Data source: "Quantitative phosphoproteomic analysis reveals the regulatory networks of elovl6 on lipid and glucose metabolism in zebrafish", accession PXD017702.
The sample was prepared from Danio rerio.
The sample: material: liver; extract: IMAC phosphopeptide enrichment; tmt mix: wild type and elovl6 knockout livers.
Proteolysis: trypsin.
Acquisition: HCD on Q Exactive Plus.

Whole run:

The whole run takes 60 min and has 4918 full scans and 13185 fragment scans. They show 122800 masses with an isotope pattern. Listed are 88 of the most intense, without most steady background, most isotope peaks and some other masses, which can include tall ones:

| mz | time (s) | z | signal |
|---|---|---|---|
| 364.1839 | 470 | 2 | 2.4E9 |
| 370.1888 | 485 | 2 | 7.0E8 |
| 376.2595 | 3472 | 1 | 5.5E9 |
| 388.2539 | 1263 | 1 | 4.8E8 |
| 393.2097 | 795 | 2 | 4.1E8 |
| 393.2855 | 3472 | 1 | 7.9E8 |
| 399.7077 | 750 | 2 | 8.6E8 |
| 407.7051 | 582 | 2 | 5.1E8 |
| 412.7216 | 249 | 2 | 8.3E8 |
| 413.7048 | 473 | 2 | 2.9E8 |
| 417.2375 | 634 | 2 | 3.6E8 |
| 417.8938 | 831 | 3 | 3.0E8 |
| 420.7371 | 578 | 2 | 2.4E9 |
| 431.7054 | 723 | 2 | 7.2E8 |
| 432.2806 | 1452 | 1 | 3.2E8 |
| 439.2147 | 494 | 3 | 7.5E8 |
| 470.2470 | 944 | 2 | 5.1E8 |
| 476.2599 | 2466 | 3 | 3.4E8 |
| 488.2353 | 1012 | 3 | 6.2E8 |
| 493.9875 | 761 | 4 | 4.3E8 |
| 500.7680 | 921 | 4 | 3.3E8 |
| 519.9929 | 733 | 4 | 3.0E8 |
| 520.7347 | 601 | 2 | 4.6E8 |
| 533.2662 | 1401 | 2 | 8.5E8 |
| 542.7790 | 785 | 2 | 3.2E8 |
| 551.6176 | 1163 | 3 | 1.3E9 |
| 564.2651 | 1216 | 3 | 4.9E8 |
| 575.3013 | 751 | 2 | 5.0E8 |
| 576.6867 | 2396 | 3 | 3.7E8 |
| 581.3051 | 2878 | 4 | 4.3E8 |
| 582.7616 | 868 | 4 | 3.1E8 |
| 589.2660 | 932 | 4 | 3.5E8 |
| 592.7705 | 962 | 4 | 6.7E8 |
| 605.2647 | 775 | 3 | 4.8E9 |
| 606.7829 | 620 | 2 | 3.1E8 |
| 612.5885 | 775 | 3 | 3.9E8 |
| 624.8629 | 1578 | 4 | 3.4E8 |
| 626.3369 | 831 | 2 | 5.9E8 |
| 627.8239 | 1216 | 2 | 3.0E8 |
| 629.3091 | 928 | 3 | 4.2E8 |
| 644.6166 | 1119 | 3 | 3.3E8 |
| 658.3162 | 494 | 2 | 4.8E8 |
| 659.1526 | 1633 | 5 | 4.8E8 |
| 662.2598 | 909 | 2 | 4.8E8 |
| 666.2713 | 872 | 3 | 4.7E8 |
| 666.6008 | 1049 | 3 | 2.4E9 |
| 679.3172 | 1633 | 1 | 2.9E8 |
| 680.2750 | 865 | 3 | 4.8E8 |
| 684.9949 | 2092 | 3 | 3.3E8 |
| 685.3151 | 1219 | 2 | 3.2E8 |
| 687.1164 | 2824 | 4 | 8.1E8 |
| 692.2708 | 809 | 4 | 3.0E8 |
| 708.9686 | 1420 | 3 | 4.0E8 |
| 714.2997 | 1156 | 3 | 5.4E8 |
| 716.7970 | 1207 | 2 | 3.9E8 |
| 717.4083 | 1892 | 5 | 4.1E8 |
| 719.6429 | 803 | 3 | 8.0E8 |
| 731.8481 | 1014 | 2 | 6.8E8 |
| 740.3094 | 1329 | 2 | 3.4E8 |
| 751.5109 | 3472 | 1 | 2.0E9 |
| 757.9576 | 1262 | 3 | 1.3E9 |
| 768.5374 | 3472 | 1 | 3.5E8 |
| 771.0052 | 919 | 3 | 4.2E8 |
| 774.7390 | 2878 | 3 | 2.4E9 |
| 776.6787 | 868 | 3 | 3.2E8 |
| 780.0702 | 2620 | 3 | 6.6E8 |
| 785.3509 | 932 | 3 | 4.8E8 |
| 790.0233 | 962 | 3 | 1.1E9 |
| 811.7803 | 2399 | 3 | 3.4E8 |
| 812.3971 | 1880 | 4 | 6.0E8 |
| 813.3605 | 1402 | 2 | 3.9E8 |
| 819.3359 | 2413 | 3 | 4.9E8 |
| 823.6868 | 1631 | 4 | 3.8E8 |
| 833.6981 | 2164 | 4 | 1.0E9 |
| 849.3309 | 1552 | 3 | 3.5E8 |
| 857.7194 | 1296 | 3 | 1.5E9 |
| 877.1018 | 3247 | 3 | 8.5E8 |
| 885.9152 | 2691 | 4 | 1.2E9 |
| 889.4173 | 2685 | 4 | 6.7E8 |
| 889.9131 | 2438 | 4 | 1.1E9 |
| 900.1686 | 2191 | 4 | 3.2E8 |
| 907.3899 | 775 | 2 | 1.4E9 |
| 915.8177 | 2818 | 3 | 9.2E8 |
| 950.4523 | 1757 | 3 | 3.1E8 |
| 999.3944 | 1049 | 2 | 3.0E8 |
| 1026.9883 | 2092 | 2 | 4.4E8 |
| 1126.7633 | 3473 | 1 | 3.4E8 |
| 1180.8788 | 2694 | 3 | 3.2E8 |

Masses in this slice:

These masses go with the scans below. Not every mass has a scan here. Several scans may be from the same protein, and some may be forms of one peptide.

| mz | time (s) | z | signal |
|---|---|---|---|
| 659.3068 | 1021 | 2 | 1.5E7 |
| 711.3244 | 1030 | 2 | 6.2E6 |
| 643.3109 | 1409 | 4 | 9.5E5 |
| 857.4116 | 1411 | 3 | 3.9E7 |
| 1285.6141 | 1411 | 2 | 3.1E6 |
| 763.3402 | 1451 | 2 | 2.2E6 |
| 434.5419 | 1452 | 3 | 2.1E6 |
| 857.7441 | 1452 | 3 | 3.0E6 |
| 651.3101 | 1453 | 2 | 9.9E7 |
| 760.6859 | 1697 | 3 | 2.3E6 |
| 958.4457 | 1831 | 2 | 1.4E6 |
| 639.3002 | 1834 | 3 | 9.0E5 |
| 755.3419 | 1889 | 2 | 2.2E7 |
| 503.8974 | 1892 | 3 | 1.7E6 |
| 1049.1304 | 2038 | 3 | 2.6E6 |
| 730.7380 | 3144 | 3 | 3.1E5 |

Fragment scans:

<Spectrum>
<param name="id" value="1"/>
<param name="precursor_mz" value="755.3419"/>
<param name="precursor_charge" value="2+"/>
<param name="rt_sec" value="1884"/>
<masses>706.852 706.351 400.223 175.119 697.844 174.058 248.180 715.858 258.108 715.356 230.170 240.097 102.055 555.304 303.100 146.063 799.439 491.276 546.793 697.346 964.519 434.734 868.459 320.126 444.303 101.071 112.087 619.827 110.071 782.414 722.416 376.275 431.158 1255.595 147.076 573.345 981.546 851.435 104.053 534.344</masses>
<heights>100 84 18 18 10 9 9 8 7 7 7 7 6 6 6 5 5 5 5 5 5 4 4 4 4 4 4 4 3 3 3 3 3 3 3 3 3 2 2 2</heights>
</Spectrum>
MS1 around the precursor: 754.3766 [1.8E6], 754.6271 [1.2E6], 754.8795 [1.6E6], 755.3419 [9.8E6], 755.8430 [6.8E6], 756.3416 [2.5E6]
Ranked matches: {"[Acetyl]-MEQLS[Phospho]PEEIRR": "99%"}
Protein: Ubiquitin conjugation factor E4 B (ube4b, A0A8M9PKI9)
Fragment ions: 706.85 [parent-H3PO4^2 iso1] | 706.35 [parent-H3PO4^2] | 400.22 [y6^2] | 175.12 [y1] | 174.06 [b1] | 258.11 [int(EQ)] | 240.10 [int(EQ-H2O)] | 102.06 [imm(E)] | 555.30 [y9-H3PO4^2] | 303.10 [b2] | 146.06 [a1] | 799.44 [y6] | 491.28 [y8-H3PO4^2] | 434.73 [y7-H3PO4^2] | 868.46 [y7-H3PO4] | 444.30 [y3] | 101.07 [imm(Q)] | 112.09 [imm(R-NH3)] | 619.83 [y10-H3PO4^2] | 782.41 [y6-NH3] | 431.16 [b3] | 573.35 [y4] | 981.55 [y8-H3PO4] | 104.05 [imm(M)]

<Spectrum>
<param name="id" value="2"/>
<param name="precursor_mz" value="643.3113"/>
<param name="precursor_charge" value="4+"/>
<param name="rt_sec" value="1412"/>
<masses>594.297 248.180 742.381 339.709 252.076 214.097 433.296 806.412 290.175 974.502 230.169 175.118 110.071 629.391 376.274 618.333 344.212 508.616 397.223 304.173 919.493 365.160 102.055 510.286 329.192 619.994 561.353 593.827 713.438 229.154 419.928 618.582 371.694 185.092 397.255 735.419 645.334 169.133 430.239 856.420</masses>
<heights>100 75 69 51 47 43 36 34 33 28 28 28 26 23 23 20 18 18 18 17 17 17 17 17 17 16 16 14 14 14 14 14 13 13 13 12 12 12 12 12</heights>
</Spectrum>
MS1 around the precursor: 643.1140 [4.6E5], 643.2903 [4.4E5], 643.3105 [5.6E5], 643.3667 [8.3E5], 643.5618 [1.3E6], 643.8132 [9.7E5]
Ranked matches: {"[TMT6plex]-NPS[Phospho]PVSSNPSPVNQNPSQTPGR": "90%"}
Protein: ADP-ribosylation factor guanine nucleotide-exchange factor 2 (brefeldin A-inhibited) (arfgef2, E7FCG1)
Fragment ions: 742.38 [y7] | 230.17 [intact tag] | 175.12 [y1] | 344.21 [b1] | 510.29 [b3-H3PO4] | 329.19 [y3] | 371.69 [y7^2] | 645.33 [y6] | 430.24 [y4] | 856.42 [y8]

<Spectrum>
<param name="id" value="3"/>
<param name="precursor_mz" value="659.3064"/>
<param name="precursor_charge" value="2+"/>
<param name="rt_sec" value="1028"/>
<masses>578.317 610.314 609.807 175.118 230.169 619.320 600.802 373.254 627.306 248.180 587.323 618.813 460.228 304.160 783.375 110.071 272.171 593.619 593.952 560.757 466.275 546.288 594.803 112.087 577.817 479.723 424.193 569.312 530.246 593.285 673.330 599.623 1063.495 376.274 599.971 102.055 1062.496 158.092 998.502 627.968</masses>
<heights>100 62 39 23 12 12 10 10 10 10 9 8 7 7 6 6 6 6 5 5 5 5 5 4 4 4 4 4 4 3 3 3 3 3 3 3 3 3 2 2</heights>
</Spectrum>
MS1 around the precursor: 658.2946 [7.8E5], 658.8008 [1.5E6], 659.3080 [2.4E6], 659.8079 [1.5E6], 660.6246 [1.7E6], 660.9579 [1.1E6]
Ranked matches: {"[TMT6plex]-SGAAS[Phospho]M[Oxidation]DVVR": "35%", "[TMT6plex]-S[Phospho]GAASM[Oxidation]DVVR": "25%"}
Protein: 10-formyltetrahydrofolate dehydrogenase (aldh1l1, E3NZ06), if the peptide is right
Fragment ions under the best match: 610.31 [parent-H3PO4^2] | 175.12 [y1] | 230.17 [intact tag] | 373.25 [y3] | 627.31 [parent-CH4SO^2] | 112.09 [imm(R-NH3)] | 158.09 [y1-NH3]

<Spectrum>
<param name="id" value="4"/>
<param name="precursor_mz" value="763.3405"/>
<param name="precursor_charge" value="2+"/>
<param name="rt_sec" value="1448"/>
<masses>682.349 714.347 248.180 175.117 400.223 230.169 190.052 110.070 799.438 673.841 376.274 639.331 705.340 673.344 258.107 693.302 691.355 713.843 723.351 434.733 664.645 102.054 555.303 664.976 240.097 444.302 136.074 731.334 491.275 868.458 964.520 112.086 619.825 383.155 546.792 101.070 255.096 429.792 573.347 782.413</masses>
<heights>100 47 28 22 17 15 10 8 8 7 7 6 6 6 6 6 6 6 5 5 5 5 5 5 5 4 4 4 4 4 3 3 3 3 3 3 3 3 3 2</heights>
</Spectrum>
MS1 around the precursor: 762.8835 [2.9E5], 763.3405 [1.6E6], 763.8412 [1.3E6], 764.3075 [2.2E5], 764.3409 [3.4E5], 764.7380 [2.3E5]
Compared with scan 1, this peptide measures about 16.00 Da heavier. The peaks in common include scan 1's y1, y3, y4, y6 and y6^2. Shifted by that mass: scan 1's b1 to 190.05.
Ranked matches: {"[Acetyl]-M[Oxidation]EQLS[Phospho]PEEIRR": "99%"}
Protein: Ubiquitin conjugation factor E4 B (ube4b, A0A8M9PKI9)
Fragment ions: 714.35 [parent-H3PO4^2] | 175.12 [y1] | 400.22 [y6^2] | 190.05 [b1] | 799.44 [y6] | 434.73 [y7-H3PO4^2] | 102.05 [imm(E)] | 555.30 [y9-H3PO4^2] | 444.30 [y3] | 731.33 [parent-CH4SO^2] | 491.28 [y8-H3PO4^2] | 868.46 [y7-H3PO4] | 112.09 [imm(R-NH3)] | 619.83 [y10-H3PO4^2] | 383.16 [b3-CH4SO] | 101.07 [imm(Q)] | 255.10 [b2-CH4SO] | 573.35 [y4] | 782.41 [y6-NH3]

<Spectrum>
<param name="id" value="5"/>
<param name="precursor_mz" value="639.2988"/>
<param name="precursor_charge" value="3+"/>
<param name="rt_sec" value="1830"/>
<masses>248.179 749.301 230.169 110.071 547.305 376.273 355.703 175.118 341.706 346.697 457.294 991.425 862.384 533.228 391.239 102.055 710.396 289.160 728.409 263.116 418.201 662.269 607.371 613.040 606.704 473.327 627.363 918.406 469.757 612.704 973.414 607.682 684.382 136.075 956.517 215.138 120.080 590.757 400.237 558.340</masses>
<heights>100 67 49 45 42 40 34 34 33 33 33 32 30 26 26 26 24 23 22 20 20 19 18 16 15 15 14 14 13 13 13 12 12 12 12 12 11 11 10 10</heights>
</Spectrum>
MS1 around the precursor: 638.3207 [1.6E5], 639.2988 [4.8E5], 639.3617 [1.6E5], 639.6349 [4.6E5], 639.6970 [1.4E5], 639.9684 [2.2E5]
Ranked matches: {"[TMT6plex]-AGVTS[Phospho]TVELSEDENR": "85%", "[TMT6plex]-AGVTST[Phospho]VELSEDENR": "10%"}
Protein: 10-formyltetrahydrofolate dehydrogenase (aldh1l1, E3NZ06)
Fragment ions under the best match: 749.30 [y6] | 230.17 [intact tag] | 175.12 [y1] | 457.29 [b3] | 991.43 [y8] | 862.38 [y7] | 533.23 [y4] | 102.06 [imm(E)] | 289.16 [y2] | 728.41 [b6-H3PO4] | 418.20 [y3] | 662.27 [y5] | 627.36 [b5-H3PO4] | 973.41 [y8-H2O] | 956.52 [b8-H3PO4] | 558.34 [b4]

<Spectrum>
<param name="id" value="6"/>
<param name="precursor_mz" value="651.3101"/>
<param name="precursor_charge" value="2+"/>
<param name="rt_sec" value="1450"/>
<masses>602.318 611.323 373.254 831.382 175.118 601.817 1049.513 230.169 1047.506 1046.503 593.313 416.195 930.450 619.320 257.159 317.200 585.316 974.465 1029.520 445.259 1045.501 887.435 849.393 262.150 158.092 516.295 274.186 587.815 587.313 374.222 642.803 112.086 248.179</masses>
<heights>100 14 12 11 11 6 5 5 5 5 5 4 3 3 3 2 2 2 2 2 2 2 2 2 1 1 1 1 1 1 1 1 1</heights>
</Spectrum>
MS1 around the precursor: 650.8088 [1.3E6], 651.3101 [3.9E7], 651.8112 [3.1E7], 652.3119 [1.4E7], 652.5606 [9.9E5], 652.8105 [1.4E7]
Ranked matches: {"[TMT6plex]-SGAAS[Phospho]MDVVR": "99%"}
Protein: 10-formyltetrahydrofolate dehydrogenase (aldh1l1, E3NZ06)
Fragment ions: 602.32 [parent-H3PO4^2] | 373.25 [y3] | 831.38 [b7-H3PO4] | 175.12 [y1] | 230.17 [intact tag] | 930.45 [b8-H3PO4] | 619.32 [y5] | 257.16 [y2-NH3] | 317.20 [b1] | 585.32 [b5-H3PO4] | 1029.52 [b9-H3PO4] | 445.26 [b3] | 887.44 [y9-H3PO4] | 158.09 [y1-NH3] | 516.30 [b4] | 274.19 [y2] | 374.22 [b2] | 112.09 [imm(R-NH3)]

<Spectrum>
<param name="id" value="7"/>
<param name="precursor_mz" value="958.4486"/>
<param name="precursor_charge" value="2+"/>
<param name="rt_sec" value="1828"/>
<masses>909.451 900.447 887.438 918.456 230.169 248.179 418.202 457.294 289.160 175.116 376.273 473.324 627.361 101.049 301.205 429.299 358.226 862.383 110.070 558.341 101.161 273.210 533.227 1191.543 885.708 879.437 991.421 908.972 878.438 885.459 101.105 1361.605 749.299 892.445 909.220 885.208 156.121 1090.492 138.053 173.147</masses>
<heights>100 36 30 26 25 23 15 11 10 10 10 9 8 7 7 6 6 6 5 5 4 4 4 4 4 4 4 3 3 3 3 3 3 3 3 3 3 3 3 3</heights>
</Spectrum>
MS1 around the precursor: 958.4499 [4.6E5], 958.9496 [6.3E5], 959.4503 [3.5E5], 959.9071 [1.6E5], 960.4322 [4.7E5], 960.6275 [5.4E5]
Same neutral mass as scan 5, at another charge and at about the same time. The peaks in common include that scan's b4, y1, y2, y3, y4, y6, y7 and y8.
Ranked matches: {"[TMT6plex]-AGVTS[Phospho]TVELSEDENR": "98%"}
Protein: 10-formyltetrahydrofolate dehydrogenase (aldh1l1, E3NZ06)
Fragment ions: 909.45 [parent-H3PO4^2] | 230.17 [intact tag] | 418.20 [y3] | 457.29 [b3] | 289.16 [y2] | 175.12 [y1] | 627.36 [b5-H3PO4] | 301.21 [b1] | 429.30 [a3] | 358.23 [b2] | 862.38 [y7] | 558.34 [b4] | 273.21 [a1] | 533.23 [y4] | 1191.54 [y10] | 991.42 [y8] | 1361.61 [y12-H3PO4] | 749.30 [y6] | 1090.49 [y9]

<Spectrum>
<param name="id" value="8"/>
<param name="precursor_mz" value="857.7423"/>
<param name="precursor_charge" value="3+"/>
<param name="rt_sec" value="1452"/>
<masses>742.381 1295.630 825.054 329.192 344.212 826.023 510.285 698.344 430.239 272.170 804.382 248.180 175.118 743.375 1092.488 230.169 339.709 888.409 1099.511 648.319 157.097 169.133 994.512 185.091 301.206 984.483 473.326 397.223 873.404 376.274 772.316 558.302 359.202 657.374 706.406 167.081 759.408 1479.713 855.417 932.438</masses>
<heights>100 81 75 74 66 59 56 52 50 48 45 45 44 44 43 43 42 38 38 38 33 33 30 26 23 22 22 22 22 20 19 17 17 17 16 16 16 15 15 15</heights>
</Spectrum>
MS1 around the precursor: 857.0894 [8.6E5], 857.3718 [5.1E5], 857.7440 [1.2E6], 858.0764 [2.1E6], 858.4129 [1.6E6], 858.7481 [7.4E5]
Relative to scan 2, this peptide measures about 0.99 Da heavier. Recurring here: that scan's b1, y1, y3, y4 and y7.
Ranked matches: {"[TMT6plex]-NPS[Phospho]PVSSNPSPVN[Deamidated]QNPSQTPGR": "85%", "[TMT6plex]-NPS[Phospho]PVSSNPSPVNQN[Deamidated]PSQTPGR": "5%"}
Protein: ADP-ribosylation factor guanine nucleotide-exchange factor 2 (brefeldin A-inhibited) (arfgef2, E7FCG1)
Fragment ions under the best match: 742.38 [y7] | 1295.63 [y12] | 329.19 [y3] | 344.21 [b1] | 510.29 [b3-H3PO4] | 430.24 [y4] | 804.38 [b5] | 175.12 [y1] | 1092.49 [b8] | 230.17 [intact tag] | 1099.51 [y10] | 648.32 [y12^2] | 157.10 [int(PS-CO)] | 994.51 [b8-H3PO4] | 185.09 [int(PS)] | 984.48 [y9] | 873.40 [b6-H2O] | 558.30 [y5] | 706.41 [b5-H3PO4] | 167.08 [int(PS-H2O)] | 1479.71 [y14]

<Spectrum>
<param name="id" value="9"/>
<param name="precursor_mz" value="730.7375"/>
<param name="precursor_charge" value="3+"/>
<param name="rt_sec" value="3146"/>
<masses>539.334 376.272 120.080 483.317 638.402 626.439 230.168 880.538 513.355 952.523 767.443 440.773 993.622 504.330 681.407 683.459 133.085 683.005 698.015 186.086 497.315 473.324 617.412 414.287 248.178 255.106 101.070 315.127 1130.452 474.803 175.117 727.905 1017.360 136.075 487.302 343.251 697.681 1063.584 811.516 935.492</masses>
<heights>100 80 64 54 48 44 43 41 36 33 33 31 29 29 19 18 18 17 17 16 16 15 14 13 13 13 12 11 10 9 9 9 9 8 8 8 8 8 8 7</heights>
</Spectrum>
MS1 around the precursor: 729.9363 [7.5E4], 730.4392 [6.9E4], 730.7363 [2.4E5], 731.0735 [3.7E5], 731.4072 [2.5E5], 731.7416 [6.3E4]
Ranked matches: {"[TMT6plex]-IAVIGQS[Phospho]LFGQEVYK[TMT6plex]": "99%"}
Protein: 10-formyltetrahydrofolate dehydrogenase (aldh1l1, E3NZ06)
Fragment ions: 539.33 [y2] | 376.27 [y1] | 120.08 [imm(F)] | 638.40 [y3] | 626.44 [b4] | 230.17 [intact tag] | 880.54 [b7-H3PO4] | 513.36 [b3] | 952.52 [y6] | 767.44 [y4] | 993.62 [b8-H3PO4] | 683.46 [b5] | 186.09 [int(GQ)] | 414.29 [b2] | 101.07 [imm(Q)] | 315.13 [int(GQE)] | 136.08 [imm(Y)] | 343.25 [b1] | 811.52 [b6] | 935.49 [y6-NH3]

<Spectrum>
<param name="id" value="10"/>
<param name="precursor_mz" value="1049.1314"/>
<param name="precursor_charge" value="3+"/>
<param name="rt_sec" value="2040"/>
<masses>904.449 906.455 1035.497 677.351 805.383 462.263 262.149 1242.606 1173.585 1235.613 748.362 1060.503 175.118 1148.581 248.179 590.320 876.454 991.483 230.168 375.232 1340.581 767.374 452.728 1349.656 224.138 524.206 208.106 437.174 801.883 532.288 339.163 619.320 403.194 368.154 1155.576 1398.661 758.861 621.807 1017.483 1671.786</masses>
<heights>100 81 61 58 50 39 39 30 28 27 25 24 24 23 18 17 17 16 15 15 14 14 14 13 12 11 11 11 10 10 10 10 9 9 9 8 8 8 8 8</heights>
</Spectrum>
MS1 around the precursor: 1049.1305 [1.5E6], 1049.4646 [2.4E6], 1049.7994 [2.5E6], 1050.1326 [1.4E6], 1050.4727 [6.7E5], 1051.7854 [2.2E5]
Ranked matches: {"[TMT6plex]-SQSSEGVSS[Phospho]LSSS[Phospho]PSNSLETQSQSLSR": "55%", "[TMT6plex]-SQSSEGVSS[Phospho]LS[Phospho]SSPSNSLETQSQSLSR": "15%", "[TMT6plex]-SQSSEGVSSLSS[Phospho]S[Phospho]PSNSLETQSQSLSR": "10%", "[TMT6plex]-SQSSEGVSSLS[Phospho]SS[Phospho]PSNSLETQSQSLSR": "5%"}
Protein: Ubiquitin conjugation factor E4 B (ube4b, A0A8M9PKI9)
Fragment ions under the best match: 904.45 [b7] | 906.46 [y8] | 1035.50 [y9] | 677.35 [y6] | 805.38 [b6] | 462.26 [y4] | 262.15 [y2] | 1173.59 [b10-H3PO4] | 1235.61 [y11] | 748.36 [b5] | 1060.50 [b9-H3PO4] | 175.12 [y1] | 1148.58 [y10] | 590.32 [y5] | 876.45 [a7] | 991.48 [b8] | 230.17 [intact tag] | 375.23 [y3] | 1340.58 [b11-H2O] | 767.37 [y14^2] | 1349.66 [y12] | 801.88 [y15-H3PO4^2] | 532.29 [b3] | 619.32 [b4] | 758.86 [y14-NH3^2] | 1017.48 [y9-H2O]

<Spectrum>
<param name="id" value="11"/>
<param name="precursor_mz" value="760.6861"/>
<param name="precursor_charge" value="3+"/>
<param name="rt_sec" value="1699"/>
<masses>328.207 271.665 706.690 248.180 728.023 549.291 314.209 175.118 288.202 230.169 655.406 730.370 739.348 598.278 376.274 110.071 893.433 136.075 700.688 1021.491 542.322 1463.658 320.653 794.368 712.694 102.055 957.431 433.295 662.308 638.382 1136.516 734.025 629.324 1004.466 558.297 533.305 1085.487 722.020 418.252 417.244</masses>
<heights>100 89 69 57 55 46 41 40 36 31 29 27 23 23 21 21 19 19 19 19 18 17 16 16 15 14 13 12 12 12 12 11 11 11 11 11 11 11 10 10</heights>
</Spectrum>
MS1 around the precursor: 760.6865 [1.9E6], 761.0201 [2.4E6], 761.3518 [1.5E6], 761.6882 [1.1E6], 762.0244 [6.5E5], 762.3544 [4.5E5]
Ranked matches: {"[TMT6plex]-RSS[Phospho]LPTEDQYTM[Oxidation]EELR": "80%", "[TMT6plex]-RS[Phospho]SLPTEDQYTM[Oxidation]EELR": "20%"}
Protein: Kinesin-like protein kif7 (kif7, Q58G59)
Fragment ions under the best match: 328.21 [b4-H3PO4^2] | 271.67 [b3-H3PO4^2] | 728.02 [parent-H3PO4^3] | 549.29 [b8-H3PO4^2] | 175.12 [y1] | 288.20 [y2] | 230.17 [intact tag] | 655.41 [b4-H3PO4] | 730.37 [y6-CH4SO] | 739.35 [parent-CH4SO^3] | 598.28 [b8^2] | 893.43 [y7-CH4SO] | 136.08 [imm(Y)] | 1021.49 [y8-CH4SO] | 542.32 [b3-H3PO4] | 1463.66 [y12-CH4SO] | 320.65 [b3^2] | 794.37 [y6] | 102.06 [imm(E)] | 957.43 [y7] | 662.31 [b9^2] | 1136.52 [y9-CH4SO] | 629.32 [y5-CH4SO] | 1085.49 [y8] | 417.24 [y3]

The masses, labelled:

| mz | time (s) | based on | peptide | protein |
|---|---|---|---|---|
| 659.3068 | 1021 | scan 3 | [TMT6plex]-SGAAS[Phospho]M[Oxidation]DVVR (only a guess) | aldh1l1, if the peptide is right |
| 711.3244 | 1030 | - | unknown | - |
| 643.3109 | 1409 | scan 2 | [TMT6plex]-NPS[Phospho]PVSSNPSPVNQNPSQTPGR | arfgef2 |
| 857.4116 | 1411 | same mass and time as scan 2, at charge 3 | [TMT6plex]-NPS[Phospho]PVSSNPSPVNQNPSQTPGR | arfgef2 |
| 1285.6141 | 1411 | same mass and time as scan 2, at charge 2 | [TMT6plex]-NPS[Phospho]PVSSNPSPVNQNPSQTPGR | arfgef2 |
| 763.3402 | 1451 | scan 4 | [Acetyl]-M[Oxidation]EQLS[Phospho]PEEIRR | ube4b |
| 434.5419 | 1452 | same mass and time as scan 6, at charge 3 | [TMT6plex]-SGAAS[Phospho]MDVVR | aldh1l1 |
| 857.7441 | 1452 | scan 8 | [TMT6plex]-NPS[Phospho]PVSSNPSPVN[Deamidated]QNPSQTPGR | arfgef2 |
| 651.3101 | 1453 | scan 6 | [TMT6plex]-SGAAS[Phospho]MDVVR | aldh1l1 |
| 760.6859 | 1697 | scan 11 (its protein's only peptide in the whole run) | [TMT6plex]-RSS[Phospho]LPTEDQYTM[Oxidation]EELR (site uncertain) | kif7 (rests on one peptide) |
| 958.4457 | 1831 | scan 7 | [TMT6plex]-AGVTS[Phospho]TVELSEDENR | aldh1l1 |
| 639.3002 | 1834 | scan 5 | [TMT6plex]-AGVTS[Phospho]TVELSEDENR (site uncertain) | aldh1l1 |
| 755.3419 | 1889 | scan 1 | [Acetyl]-MEQLS[Phospho]PEEIRR | ube4b |
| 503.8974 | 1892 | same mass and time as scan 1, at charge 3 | [Acetyl]-MEQLS[Phospho]PEEIRR | ube4b |
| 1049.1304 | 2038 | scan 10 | [TMT6plex]-SQSSEGVSS[Phospho]LSSS[Phospho]PSNSLETQSQSLSR (site uncertain) | ube4b |
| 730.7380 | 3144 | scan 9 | [TMT6plex]-IAVIGQS[Phospho]LFGQEVYK[TMT6plex] | aldh1l1 |

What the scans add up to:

- Scans 1, 4 and 10: 2 peptides of Ubiquitin conjugation factor E4 B (ube4b, A0A8M9PKI9). These scans cover residues 1-11 and 87-113 of its 1349 residues.
- Scans 5, 6, 7 and 9: 3 peptides of 10-formyltetrahydrofolate dehydrogenase (aldh1l1, E3NZ06). These scans cover residues 3-17, 309-323 and 351-360 of its 903 residues. Scan 3 may belong here too.